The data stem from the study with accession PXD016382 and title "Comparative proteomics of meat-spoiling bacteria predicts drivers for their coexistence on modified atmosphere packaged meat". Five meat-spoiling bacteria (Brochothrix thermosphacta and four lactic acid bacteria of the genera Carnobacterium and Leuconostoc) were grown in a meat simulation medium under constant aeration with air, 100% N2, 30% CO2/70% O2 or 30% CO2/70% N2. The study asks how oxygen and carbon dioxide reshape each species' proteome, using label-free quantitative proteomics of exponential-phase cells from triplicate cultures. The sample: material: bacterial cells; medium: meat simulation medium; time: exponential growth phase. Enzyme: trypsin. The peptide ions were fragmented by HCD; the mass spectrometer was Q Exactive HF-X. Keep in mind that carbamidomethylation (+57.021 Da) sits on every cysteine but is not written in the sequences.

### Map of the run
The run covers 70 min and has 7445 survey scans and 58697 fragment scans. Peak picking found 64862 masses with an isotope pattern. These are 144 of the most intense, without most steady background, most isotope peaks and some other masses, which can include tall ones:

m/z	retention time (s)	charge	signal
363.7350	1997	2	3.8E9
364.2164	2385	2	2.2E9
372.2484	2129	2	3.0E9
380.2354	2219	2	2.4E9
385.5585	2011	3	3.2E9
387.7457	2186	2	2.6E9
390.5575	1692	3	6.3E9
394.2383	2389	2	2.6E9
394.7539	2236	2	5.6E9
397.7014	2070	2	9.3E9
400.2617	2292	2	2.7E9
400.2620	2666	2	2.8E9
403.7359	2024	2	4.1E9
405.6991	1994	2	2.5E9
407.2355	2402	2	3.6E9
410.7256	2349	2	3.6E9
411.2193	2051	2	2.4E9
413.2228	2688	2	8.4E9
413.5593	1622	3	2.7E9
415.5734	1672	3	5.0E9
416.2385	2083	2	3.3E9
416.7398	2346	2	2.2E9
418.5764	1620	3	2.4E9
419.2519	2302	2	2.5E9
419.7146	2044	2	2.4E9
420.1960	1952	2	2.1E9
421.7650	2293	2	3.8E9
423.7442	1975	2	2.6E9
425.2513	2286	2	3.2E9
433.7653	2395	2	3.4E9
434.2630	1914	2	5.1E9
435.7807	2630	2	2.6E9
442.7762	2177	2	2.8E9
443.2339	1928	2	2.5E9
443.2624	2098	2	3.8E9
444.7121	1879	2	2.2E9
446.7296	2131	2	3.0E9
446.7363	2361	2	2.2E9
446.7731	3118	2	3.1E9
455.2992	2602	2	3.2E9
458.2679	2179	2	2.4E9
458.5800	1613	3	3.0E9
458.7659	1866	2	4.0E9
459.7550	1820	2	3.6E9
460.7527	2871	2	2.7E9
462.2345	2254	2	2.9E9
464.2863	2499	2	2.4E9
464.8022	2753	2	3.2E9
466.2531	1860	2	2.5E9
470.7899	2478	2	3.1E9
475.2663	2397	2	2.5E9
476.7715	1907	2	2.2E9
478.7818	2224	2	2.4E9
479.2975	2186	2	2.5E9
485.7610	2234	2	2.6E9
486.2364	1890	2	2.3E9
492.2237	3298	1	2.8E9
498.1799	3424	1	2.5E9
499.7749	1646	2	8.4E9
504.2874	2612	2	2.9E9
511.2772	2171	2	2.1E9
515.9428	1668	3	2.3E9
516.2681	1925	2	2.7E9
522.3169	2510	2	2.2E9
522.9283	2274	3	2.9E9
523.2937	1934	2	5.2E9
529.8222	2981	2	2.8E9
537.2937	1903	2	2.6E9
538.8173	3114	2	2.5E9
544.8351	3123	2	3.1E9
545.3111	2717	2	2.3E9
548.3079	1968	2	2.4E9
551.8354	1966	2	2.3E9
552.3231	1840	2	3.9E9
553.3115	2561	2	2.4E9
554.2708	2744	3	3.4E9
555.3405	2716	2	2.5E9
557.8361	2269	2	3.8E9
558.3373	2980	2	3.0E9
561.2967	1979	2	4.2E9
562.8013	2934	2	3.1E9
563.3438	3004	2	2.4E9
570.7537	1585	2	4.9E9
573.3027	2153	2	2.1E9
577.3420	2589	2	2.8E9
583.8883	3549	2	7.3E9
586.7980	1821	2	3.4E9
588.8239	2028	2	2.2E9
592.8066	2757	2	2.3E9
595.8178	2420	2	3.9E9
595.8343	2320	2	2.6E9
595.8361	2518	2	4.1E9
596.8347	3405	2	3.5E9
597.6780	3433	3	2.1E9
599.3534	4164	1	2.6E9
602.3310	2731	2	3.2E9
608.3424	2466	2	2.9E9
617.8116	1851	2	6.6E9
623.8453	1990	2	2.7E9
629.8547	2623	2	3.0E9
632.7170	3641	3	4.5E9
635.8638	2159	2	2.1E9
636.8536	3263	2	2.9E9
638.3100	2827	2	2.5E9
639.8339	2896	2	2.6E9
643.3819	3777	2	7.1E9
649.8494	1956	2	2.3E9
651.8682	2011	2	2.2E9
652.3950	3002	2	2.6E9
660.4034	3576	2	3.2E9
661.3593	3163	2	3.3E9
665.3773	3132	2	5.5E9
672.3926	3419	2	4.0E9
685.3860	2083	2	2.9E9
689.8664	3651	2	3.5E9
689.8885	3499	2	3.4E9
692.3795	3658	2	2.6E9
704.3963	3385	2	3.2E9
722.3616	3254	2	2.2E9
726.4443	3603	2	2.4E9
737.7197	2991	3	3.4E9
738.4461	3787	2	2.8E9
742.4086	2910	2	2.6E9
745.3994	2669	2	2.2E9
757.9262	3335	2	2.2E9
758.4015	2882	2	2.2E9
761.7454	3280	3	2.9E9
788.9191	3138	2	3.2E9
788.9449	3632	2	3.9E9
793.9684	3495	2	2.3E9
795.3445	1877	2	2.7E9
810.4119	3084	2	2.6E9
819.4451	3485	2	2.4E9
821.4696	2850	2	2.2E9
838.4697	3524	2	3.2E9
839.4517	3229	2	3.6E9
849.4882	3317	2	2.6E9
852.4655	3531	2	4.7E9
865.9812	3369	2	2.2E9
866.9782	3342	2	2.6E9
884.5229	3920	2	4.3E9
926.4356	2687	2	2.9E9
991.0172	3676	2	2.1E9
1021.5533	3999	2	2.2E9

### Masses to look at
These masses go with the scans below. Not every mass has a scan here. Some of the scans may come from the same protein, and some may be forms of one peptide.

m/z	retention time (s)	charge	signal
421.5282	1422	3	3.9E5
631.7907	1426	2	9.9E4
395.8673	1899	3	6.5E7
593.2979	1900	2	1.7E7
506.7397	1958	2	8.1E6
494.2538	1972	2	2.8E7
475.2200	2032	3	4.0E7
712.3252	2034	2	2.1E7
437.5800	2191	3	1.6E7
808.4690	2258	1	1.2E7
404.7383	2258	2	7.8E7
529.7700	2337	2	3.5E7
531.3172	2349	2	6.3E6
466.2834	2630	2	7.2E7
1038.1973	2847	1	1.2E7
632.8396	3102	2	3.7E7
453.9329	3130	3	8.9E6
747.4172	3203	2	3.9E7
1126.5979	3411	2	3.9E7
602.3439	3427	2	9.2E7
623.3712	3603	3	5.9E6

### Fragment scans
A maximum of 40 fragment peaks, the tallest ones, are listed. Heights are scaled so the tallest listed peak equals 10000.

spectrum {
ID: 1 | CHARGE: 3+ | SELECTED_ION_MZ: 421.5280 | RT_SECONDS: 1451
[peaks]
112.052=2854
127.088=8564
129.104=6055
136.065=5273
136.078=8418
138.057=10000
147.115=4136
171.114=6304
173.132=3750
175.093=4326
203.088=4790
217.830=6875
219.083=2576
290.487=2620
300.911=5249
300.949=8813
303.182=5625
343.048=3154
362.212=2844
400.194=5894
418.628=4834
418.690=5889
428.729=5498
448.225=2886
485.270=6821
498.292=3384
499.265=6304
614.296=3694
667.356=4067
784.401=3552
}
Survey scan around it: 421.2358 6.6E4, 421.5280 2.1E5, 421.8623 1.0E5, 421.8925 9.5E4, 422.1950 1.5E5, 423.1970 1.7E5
Best match: AMM[Oxidation]EAVDHNTK
Estimated probability: 0.50
Also possible: AM[Oxidation]MEAVDHNTK (confidence 0.45)
Source protein: Histidinol-phosphate aminotransferase (hisC, A0A1D2LKE4)
Fragment matches under the best match: 499.265 = y4+ | 129.104 = y1-H2O+ | 400.194 = prec-CH4SO+++ | 203.088 = b2+ | 175.093 = a2+ | 147.115 = y1+ | 614.296 = y5+ | 784.401 = y7+ | 448.225 = y8-H2O++ | 362.212 = y3+

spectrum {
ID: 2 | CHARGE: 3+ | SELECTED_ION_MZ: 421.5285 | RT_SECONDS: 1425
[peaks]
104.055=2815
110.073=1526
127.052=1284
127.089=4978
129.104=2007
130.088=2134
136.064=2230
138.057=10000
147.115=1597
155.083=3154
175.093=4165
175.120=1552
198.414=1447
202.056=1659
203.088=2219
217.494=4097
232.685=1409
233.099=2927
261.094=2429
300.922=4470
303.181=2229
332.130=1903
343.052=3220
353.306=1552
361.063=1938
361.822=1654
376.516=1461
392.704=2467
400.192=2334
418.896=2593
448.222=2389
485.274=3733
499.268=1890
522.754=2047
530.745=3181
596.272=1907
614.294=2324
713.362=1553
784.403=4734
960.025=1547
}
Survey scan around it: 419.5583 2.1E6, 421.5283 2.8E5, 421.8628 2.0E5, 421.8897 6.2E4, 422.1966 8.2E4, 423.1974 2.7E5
Best match: AMM[Oxidation]EAVDHNTK
Estimated probability: 0.90
Also possible: AM[Oxidation]MEAVDHNTK (confidence 0.05)
Source protein: Histidinol-phosphate aminotransferase (hisC, A0A1D2LKE4)
Fragment matches under the best match: 784.403 = y7+ | 175.093 = a2+ | 530.745 = y9++ | 104.055 = M immonium | 392.704 = y7++ | 448.222 = y8-H2O++ | 400.192 = prec-CH4SO+++ | 614.294 = y5+ | 203.088 = b2+ | 130.088 = y1-NH3+ | 129.104 = y1-H2O+ | 596.272 = y10++ | 499.268 = y4+ | 147.115 = y1+ | 713.362 = y6+ | 110.073 = H immonium

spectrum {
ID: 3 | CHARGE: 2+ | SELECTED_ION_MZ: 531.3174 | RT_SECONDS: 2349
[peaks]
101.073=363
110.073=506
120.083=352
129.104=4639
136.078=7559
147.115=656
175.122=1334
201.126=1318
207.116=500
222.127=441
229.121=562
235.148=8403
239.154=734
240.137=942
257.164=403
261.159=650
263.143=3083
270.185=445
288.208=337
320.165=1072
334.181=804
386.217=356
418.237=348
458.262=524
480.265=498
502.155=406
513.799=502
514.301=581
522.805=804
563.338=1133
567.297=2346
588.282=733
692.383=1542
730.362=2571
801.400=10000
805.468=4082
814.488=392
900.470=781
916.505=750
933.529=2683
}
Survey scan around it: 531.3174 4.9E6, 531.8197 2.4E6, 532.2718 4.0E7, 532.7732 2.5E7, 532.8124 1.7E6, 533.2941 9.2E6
Best match: KQLEFQLR
Estimated probability: 0.99
Source protein: Class I SAM-dependent methyltransferase (CNY62_06425, A0A1D2KCY1)
Fragment matches: 805.468 = y6+ | 933.529 = y7+ | 692.383 = y5+ | 175.122 = y1+ | 563.338 = y4+ | 240.137 = b2-NH3+ | 522.805 = prec-NH3++ | 916.505 = y7-NH3+ | 239.154 = b2-H2O+ | 458.262 = y7-H2O++ | 257.164 = b2+ | 101.073 = Q immonium | 120.083 = F immonium | 288.208 = y2+
Likely co-fragmented peptide: YVAYSASFR, charge 2, m/z 532.27; its peaks: 263.143 = b2+ | 334.181 = b3+ | 480.265 = y4+ | 567.297 = y5+ | 730.362 = y6+ | 801.400 = y7+ | 900.470 = y8+

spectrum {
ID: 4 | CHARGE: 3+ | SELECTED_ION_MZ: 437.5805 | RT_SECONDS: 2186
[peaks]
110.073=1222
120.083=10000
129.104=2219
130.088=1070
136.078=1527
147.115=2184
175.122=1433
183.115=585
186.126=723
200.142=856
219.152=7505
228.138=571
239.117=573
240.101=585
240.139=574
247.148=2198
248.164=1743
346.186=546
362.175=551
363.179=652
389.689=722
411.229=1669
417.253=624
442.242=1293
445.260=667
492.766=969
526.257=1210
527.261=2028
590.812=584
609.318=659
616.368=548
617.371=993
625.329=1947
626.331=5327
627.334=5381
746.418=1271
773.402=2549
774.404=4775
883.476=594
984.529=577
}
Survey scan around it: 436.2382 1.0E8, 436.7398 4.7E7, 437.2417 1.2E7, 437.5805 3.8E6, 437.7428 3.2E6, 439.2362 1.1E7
Best match: LNVTHESIIER
Estimated probability: 0.99
Source protein: Hydroquinone-specific extradiol dioxygenase (mhqA, A0A2X0RZK8)
Fragment matches: 411.229 = b4-NH3+ | 175.122 = y1+ | 442.242 = y7++ | 746.418 = y6+ | 110.073 = H immonium | 617.371 = y5+ | 492.766 = y8++ | 200.142 = a2+ | 417.253 = y3+ | 883.476 = y7+ | 590.812 = y10-NH3++ | 984.529 = y8+ | 228.138 = b2+

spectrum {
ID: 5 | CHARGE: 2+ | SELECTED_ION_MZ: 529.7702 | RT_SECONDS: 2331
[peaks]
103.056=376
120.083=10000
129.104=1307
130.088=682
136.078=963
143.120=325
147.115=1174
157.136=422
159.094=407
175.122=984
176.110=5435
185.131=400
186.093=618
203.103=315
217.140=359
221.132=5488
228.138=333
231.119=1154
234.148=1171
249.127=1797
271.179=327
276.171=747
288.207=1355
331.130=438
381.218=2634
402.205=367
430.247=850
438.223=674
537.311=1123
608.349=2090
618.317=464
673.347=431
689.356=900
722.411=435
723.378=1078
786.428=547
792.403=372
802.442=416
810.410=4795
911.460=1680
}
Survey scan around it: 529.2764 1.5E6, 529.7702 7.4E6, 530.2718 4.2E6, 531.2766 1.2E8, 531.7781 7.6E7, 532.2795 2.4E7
Best match: FTSDAGVFSK
Estimated probability: 0.99
Source protein: Class I SAM-dependent methyltransferase (CNY62_06425, A0A1D2KCY1)
Fragment matches: 120.083 = F immonium | 221.132 = a2+ | 810.410 = y8+ | 381.218 = y3+ | 608.349 = y6+ | 249.127 = b2+ | 911.460 = y9+ | 129.104 = y1-H2O+ | 147.115 = y1+ | 234.148 = y2+ | 231.119 = b2-H2O+ | 537.311 = y5+ | 723.378 = y7+ | 130.088 = y1-NH3+ | 331.130 = internal SDAG | 792.403 = y8-H2O+ | 228.138 = internal AGV

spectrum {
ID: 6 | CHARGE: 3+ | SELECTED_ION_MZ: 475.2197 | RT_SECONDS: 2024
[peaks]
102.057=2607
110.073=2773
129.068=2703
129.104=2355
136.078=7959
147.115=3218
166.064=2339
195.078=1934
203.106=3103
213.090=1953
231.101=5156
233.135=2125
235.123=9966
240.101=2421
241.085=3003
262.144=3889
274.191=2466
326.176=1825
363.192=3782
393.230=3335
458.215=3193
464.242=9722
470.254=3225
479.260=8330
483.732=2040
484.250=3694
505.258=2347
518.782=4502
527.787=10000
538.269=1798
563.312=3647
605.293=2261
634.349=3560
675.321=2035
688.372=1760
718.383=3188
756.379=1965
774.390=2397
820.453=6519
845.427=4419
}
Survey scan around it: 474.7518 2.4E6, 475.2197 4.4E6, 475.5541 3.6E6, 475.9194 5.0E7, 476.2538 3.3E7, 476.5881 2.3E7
Best match: EQAESFGHSFER
Estimated probability: 0.90
Source protein: Endoribonuclease YbeY (rnrY, A0A1D2KAJ2)
Fragment matches: 241.085 = b2-NH3+ | 110.073 = H immonium | 102.057 = a1+ | 240.101 = b2-H2O+ | 483.732 = y8++ | 675.321 = y5+ | 538.269 = y4+

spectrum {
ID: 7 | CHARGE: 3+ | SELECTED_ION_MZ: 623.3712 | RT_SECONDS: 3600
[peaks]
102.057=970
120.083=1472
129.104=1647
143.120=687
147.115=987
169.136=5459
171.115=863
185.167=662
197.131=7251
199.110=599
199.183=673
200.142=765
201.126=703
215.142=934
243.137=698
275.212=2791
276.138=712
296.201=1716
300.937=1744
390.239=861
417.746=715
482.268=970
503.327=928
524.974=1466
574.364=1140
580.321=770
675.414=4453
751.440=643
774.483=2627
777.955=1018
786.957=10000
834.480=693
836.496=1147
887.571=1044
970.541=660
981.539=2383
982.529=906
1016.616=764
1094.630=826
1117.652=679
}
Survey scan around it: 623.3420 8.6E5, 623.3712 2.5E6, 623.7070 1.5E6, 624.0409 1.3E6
Best match: VPVPTGSLTELVTALDKK
Estimated probability: 0.75
Also possible: something unlisted (confidence 0.25)
Fragment matches: 786.957 = y15++ | 197.131 = b2+ | 169.136 = a2+ | 675.414 = y6+ | 275.212 = y2+ | 774.483 = y7+ | 981.539 = b10+ | 296.201 = b3+ | 129.104 = y1-H2O+ | 524.974 = y15+++ | 836.496 = y16++ | 574.364 = y5+ | 887.571 = y8+ | 777.955 = y15-H2O++ | 147.115 = y1+ | 102.057 = E immonium | 215.142 = internal LT | 503.327 = y4+ | 171.115 = internal PT-CO | 390.239 = y3+ | 1094.630 = b11+ | 1016.616 = y9+ | 201.126 = internal SL | 243.137 = internal EL | 834.480 = b9-H2O+ | 751.440 = b8+ | 199.110 = internal PT

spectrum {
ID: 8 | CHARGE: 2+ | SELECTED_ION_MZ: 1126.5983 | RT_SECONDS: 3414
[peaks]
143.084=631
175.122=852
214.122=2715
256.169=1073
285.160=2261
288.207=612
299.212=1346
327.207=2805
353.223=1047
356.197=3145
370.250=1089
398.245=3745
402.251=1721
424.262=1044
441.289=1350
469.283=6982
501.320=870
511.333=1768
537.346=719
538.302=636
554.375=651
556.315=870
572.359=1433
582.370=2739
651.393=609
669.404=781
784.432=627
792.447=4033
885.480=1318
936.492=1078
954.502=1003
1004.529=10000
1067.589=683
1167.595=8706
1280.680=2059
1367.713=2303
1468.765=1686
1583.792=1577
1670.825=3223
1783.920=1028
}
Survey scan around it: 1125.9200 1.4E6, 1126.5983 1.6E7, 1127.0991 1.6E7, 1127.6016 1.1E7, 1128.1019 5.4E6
Best match: AAAIAALSDTSIYPDGYAVNLR
Estimated probability: 0.99
Source protein: Histidinol-phosphate aminotransferase (hisC, A0A1D2LKE4)
Fragment matches: 1004.529 = y9+ | 1167.595 = y10+ | 469.283 = b6+ | 792.447 = y7+ | 398.245 = b5+ | 1670.825 = y15+ | 327.207 = b4+ | 582.370 = b7+ | 214.122 = b3+ | 1367.713 = y12+ | 285.160 = internal AVN | 1280.680 = y11+ | 402.251 = y3+ | 1468.765 = y13+ | 1583.792 = y14+ | 572.359 = y5+ | 441.289 = a6+ | 299.212 = a4+ | 885.480 = b10+ | 370.250 = a5+ | 256.169 = internal AAI | 1783.920 = y16+ | 954.502 = b11-H2O+ | 501.320 = y4+ | 175.122 = y1+ | 669.404 = b8+ | 1067.589 = b12-H2O+ | 554.375 = a7+ | 143.084 = b2+ | 784.432 = b9+ | 288.207 = y2+ | 651.393 = b8-H2O+

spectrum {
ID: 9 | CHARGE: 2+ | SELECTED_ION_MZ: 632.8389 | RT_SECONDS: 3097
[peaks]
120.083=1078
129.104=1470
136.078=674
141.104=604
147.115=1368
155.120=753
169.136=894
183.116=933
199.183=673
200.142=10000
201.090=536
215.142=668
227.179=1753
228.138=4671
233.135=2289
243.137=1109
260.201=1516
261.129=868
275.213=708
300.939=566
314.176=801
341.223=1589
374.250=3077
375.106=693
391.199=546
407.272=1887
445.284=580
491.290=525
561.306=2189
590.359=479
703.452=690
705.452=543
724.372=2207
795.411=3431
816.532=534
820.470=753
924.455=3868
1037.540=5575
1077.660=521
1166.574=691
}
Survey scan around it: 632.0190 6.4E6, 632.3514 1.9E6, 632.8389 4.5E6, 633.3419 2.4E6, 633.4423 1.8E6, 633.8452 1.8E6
Best match: NILEAYGLTRD
Estimated probability: 0.99
Source protein: Endoribonuclease YbeY (rnrY, A0A1D2KAJ2)
Fragment matches: 200.142 = a2+ | 1037.540 = y9+ | 228.138 = b2+ | 924.455 = y8+ | 795.411 = y7+ | 724.372 = y6+ | 561.306 = y5+ | 227.179 = internal IL | 341.223 = b3+ | 243.137 = internal LE | 314.176 = internal LEA | 136.078 = Y immonium | 199.183 = internal IL-CO | 215.142 = internal LT | 391.199 = y3+ | 201.090 = internal EA

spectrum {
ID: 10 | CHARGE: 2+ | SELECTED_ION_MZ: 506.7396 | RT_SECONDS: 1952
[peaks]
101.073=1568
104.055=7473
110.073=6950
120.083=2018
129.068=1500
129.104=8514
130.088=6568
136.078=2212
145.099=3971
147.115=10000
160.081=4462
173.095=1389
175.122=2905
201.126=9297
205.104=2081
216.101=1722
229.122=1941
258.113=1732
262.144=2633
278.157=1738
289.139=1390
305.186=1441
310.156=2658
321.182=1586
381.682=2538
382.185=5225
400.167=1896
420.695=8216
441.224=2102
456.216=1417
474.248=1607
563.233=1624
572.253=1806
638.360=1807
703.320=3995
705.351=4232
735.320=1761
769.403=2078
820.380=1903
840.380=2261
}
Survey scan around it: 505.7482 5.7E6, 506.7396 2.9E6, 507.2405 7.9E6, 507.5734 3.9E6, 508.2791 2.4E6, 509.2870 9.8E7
Best match: TAHFDYMK
Estimated probability: 0.99
Source protein: Hydroquinone-specific extradiol dioxygenase (mhqA, A0A2X0RZK8)
Fragment matches: 147.115 = y1+ | 129.104 = y1-H2O+ | 420.695 = y6++ | 104.055 = M immonium | 110.073 = H immonium | 130.088 = y1-NH3+ | 703.320 = y5+ | 145.099 = a2+ | 310.156 = b3+ | 840.380 = y6+ | 136.078 = Y immonium | 441.224 = y3+ | 120.083 = F immonium | 400.167 = internal HFD | 572.253 = b5+ | 735.320 = b6+ | 278.157 = y2+ | 563.233 = internal HFDY | 456.216 = y7++ | 173.095 = b2+

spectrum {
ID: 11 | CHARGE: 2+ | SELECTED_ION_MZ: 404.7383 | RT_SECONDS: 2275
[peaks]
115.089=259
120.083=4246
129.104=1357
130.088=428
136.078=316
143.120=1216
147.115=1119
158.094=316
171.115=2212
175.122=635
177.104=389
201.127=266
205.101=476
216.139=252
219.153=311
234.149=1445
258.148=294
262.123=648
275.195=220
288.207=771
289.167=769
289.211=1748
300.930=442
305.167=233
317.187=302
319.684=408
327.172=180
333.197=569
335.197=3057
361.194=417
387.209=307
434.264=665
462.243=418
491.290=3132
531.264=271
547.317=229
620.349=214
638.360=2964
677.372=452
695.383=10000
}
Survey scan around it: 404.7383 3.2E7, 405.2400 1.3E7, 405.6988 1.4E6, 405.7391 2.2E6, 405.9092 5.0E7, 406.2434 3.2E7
Best match: IGFGVTSK
Estimated probability: 0.99
Source protein: Histidinol-phosphate aminotransferase (hisC, A0A1D2LKE4)
Fragment matches: 695.383 = y7+ | 120.083 = F immonium | 491.290 = y5+ | 335.197 = y3+ | 638.360 = y6+ | 171.115 = b2+ | 234.149 = y2+ | 129.104 = y1-H2O+ | 143.120 = a2+ | 147.115 = y1+ | 434.264 = y4+ | 262.123 = internal GFG | 205.101 = internal GF | 677.372 = y7-H2O+ | 130.088 = y1-NH3+ | 361.194 = internal GFGV | 319.684 = y6++ | 177.104 = internal GF-CO | 317.187 = y3-H2O+ | 258.148 = internal GVT | 201.127 = internal VT | 216.139 = y2-H2O+ | 620.349 = y6-H2O+

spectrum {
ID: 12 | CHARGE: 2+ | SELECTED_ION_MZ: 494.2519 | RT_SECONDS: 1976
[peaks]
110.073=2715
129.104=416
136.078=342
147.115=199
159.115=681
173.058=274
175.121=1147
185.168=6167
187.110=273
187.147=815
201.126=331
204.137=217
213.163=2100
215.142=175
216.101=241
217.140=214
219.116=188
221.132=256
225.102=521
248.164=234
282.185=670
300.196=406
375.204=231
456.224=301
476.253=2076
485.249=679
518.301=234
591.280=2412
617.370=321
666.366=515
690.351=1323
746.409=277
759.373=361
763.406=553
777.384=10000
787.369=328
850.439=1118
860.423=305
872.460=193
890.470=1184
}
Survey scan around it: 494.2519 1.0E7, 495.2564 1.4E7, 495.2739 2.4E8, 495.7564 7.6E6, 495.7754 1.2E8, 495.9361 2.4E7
Best match: HSNLMVMR
Estimated probability: 0.90
Source protein: Histidinol-phosphate aminotransferase (hisC, A0A1D2LKE4)
Fragment matches: 110.073 = H immonium | 175.121 = y1+ | 850.439 = y7+ | 485.249 = prec-H2O++ | 763.406 = y6+ | 225.102 = b2+

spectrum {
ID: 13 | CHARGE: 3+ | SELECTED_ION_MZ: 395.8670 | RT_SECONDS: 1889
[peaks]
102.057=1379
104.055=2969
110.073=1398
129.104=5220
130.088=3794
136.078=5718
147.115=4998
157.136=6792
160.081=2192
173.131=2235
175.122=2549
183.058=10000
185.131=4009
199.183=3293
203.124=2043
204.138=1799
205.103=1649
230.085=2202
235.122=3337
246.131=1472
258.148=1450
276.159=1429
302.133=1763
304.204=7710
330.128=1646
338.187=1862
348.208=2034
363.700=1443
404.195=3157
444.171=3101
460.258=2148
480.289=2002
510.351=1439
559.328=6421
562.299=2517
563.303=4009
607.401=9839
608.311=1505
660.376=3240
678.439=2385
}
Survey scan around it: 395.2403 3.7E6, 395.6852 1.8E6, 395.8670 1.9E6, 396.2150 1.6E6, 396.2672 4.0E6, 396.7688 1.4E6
Best match: TVHMVDVNDR
Estimated probability: 0.90
Source protein: Class I SAM-dependent methyltransferase (CNY62_06425, A0A1D2KCY1)
Fragment matches: 404.195 = y3+ | 104.055 = M immonium | 175.122 = y1+ | 173.131 = a2+ | 338.187 = b3+ | 110.073 = H immonium

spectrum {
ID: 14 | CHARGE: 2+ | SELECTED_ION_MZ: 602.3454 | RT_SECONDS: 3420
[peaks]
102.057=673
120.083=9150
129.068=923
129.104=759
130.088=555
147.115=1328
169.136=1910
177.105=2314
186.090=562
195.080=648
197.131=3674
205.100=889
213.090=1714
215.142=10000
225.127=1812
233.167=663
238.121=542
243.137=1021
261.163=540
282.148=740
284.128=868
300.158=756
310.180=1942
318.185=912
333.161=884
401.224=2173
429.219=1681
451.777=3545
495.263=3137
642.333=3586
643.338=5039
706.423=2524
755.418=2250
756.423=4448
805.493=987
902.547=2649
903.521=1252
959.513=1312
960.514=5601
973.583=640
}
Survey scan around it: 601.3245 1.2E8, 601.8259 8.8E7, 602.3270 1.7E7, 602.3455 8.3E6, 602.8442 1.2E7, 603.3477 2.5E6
Best match: ETAPVFDALLK
Estimated probability: 0.99
Source protein: Histidinol-phosphate aminotransferase (hisC, A0A1D2LKE4)
Fragment matches: 120.083 = F immonium | 451.777 = y8++ | 902.547 = y8+ | 706.423 = y6+ | 213.090 = b2-H2O+ | 147.115 = y1+ | 805.493 = y7+ | 284.128 = b3-H2O+ | 129.104 = y1-H2O+ | 102.057 = a1+ | 973.583 = y9+ | 130.088 = y1-NH3+
Likely co-fragmented peptide: EIGFLFGQYK, charge 2, m/z 601.32; its peaks: 243.137 = b2+ | 300.158 = b3+ | 310.180 = y2+ | 495.263 = y4+ | 642.333 = y5+ | 755.418 = y6+ | 959.513 = y8+

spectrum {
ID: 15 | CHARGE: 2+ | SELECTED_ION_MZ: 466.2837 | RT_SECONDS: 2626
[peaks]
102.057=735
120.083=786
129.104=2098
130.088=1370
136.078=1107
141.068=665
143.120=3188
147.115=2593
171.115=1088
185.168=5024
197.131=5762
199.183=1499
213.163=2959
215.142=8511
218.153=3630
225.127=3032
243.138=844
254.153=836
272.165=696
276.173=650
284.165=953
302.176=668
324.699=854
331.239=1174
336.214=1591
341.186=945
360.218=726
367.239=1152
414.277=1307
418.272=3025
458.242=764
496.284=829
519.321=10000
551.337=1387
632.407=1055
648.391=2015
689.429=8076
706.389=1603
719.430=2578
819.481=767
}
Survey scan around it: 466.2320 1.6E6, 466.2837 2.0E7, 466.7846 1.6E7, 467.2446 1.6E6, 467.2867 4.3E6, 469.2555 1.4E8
Best match: ELGLTSIAK
Estimated probability: 0.99
Source protein: Histidinol-phosphate aminotransferase (hisC, A0A1D2LKE4)
Fragment matches: 519.321 = y5+ | 215.142 = a2+ | 689.429 = y7+ | 218.153 = y2+ | 143.120 = internal LG-CO | 225.127 = b2-H2O+ | 418.272 = y4+ | 147.115 = y1+ | 129.104 = y1-H2O+ | 336.214 = y7-H2O++ | 130.088 = y1-NH3+ | 331.239 = y3+ | 171.115 = internal LG | 632.407 = y6+ | 284.165 = internal LTS-H2O | 243.138 = b2+ | 496.284 = b5-H2O+ | 102.057 = a1+ | 272.165 = a3+ | 302.176 = internal LTS

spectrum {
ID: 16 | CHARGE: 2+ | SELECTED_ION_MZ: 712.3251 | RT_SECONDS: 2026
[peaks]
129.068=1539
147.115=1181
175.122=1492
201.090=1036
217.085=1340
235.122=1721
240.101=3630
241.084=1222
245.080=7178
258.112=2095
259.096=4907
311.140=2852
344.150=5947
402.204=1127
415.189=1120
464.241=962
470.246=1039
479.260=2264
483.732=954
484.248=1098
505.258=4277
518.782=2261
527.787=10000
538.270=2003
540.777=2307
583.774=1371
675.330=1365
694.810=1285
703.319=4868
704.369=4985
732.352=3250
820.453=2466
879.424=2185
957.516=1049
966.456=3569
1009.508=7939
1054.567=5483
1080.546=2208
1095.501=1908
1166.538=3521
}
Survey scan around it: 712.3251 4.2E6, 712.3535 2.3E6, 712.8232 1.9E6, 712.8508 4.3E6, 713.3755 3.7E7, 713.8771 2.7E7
The same neutral mass as scan 6, at another charge and at about the same time. Recurring here: that scan's y4+, y5+ and y8++.
Best match: EQAESFGHSFER
Estimated probability: 0.99
Source protein: Endoribonuclease YbeY (rnrY, A0A1D2KAJ2)
Fragment matches: 703.319 = prec-H2O++ | 240.101 = b2-H2O+ | 966.456 = y8+ | 1166.538 = y10+ | 732.352 = y6+ | 311.140 = b3-H2O+ | 879.424 = y7+ | 258.112 = b2+ | 538.270 = y4+ | 1095.501 = y9+ | 175.122 = y1+ | 583.774 = y10++ | 675.330 = y5+ | 241.084 = b2-NH3+ | 483.732 = y8++

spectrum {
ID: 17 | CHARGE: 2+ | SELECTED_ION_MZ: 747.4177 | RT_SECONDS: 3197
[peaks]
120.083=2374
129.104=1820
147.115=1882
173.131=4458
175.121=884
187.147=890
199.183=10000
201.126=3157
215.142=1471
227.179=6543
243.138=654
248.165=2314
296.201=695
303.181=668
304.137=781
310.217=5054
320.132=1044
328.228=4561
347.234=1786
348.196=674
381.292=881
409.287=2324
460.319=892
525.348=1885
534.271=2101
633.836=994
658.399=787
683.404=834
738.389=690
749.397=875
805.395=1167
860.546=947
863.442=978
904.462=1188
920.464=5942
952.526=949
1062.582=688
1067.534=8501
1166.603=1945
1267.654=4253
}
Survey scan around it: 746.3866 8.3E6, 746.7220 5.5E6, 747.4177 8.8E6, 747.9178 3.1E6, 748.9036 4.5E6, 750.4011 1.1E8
Best match: LITVFGNCEIVTK
Estimated probability: 0.99
Source protein: Class I SAM-dependent methyltransferase (CNY62_06425, A0A1D2KCY1)
Fragment matches: 199.183 = a2+ | 1067.534 = y9+ | 227.179 = b2+ | 920.464 = y8+ | 310.217 = b3-H2O+ | 328.228 = b3+ | 173.131 = internal TV-CO | 1267.654 = y11+ | 201.126 = internal TV | 120.083 = F immonium | 409.287 = b4-H2O+ | 248.165 = y2+ | 534.271 = y9++ | 1166.603 = y10+ | 147.115 = y1+ | 129.104 = y1-H2O+ | 347.234 = y3+ | 215.142 = internal IT | 863.442 = y7+ | 460.319 = y4+ | 187.147 = internal IT-CO | 749.397 = y6+ | 348.196 = internal TVF | 243.138 = internal EI

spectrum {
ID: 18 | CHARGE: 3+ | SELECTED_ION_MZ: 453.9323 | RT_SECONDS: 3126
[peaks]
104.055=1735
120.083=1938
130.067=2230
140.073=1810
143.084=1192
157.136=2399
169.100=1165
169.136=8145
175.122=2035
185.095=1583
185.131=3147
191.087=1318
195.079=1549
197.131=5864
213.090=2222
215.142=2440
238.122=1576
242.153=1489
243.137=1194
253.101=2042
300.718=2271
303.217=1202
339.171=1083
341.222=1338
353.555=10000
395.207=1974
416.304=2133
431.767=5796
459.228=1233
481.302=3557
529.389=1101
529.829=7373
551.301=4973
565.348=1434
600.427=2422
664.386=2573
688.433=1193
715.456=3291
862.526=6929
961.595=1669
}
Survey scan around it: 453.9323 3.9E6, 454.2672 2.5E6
Compared with scan 14, the neutral mass is about 156.10 Da heavier. Shifted by that mass, divided by the ion's charge: scan 14's y1+ to 303.217 (y2+ here), y6+ to 862.526 (y7+ here), y7+ to 961.595 (y8+ here), y8++ to 529.829 (y9++ here).
Best match: ETAPVFDALLKR
Estimated probability: 0.99
Source protein: Histidinol-phosphate aminotransferase (hisC, A0A1D2LKE4)
Fragment matches: 353.555 = y9+++ | 169.136 = internal PV-CO | 529.829 = y9++ | 862.526 = y7+ | 197.131 = internal PV | 431.767 = y7++ | 481.302 = y8++ | 715.456 = y6+ | 185.131 = internal AL | 600.427 = y5+ | 157.136 = internal AL-CO | 300.718 = y5++ | 213.090 = b2-H2O+ | 416.304 = y3+ | 175.122 = y1+ | 120.083 = F immonium | 961.595 = y8+ | 565.348 = y10++ | 459.228 = internal PVFD | 303.217 = y2+ | 169.100 = internal AP | 529.389 = y4+

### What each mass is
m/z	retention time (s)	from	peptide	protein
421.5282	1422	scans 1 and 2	AMM[Oxidation]EAVDHNTK (site uncertain)	hisC
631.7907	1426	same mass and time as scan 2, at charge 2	AMM[Oxidation]EAVDHNTK (site uncertain)	hisC
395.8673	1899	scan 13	TVHMVDVNDR	Class I SAM-dependent methyltransferase (A0A1D2KCY1)
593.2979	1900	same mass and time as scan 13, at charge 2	TVHMVDVNDR	Class I SAM-dependent methyltransferase (A0A1D2KCY1)
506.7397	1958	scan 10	TAHFDYMK	mhqA
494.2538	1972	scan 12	HSNLMVMR	hisC
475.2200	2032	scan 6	EQAESFGHSFER	rnrY
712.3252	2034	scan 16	EQAESFGHSFER	rnrY
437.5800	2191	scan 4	LNVTHESIIER	mhqA
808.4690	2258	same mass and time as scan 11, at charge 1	IGFGVTSK	hisC
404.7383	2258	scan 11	IGFGVTSK	hisC
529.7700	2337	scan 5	FTSDAGVFSK	Class I SAM-dependent methyltransferase (A0A1D2KCY1)
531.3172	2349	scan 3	KQLEFQLR	Class I SAM-dependent methyltransferase (A0A1D2KCY1)
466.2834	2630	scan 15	ELGLTSIAK	hisC
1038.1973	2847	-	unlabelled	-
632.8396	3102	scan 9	NILEAYGLTRD	rnrY
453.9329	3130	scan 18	ETAPVFDALLKR	hisC
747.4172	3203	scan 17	LITVFGNCEIVTK	Class I SAM-dependent methyltransferase (A0A1D2KCY1)
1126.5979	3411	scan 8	AAAIAALSDTSIYPDGYAVNLR	hisC
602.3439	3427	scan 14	ETAPVFDALLK	hisC
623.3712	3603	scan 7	VPVPTGSLTELVTALDKK (uncertain)	-

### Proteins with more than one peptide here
- Scans 1, 2, 8, 11, 12, 14, 15 and 18: 7 peptides of Histidinol-phosphate aminotransferase (hisC, A0A1D2LKE4). These scans cover residues 25-33, 49-70, 144-154, 212-219, 232-239 and 312-323 of its 359 residues.
- Scans 3, 5, 13 and 17: 4 peptides of Class I SAM-dependent methyltransferase (CNY62_06425, A0A1D2KCY1). These scans cover residues 17-24, 30-39, 84-93 and 176-188 of its 200 residues.
- Scans 4 and 10: 2 peptides of Hydroquinone-specific extradiol dioxygenase (mhqA, A0A2X0RZK8). These scans cover residues 101-111 and 165-172 of its 325 residues.
- Scans 6, 9 and 16: 2 peptides of Endoribonuclease YbeY (rnrY, A0A1D2KAJ2). These scans cover residues 106-117 and 150-160 of its 160 residues.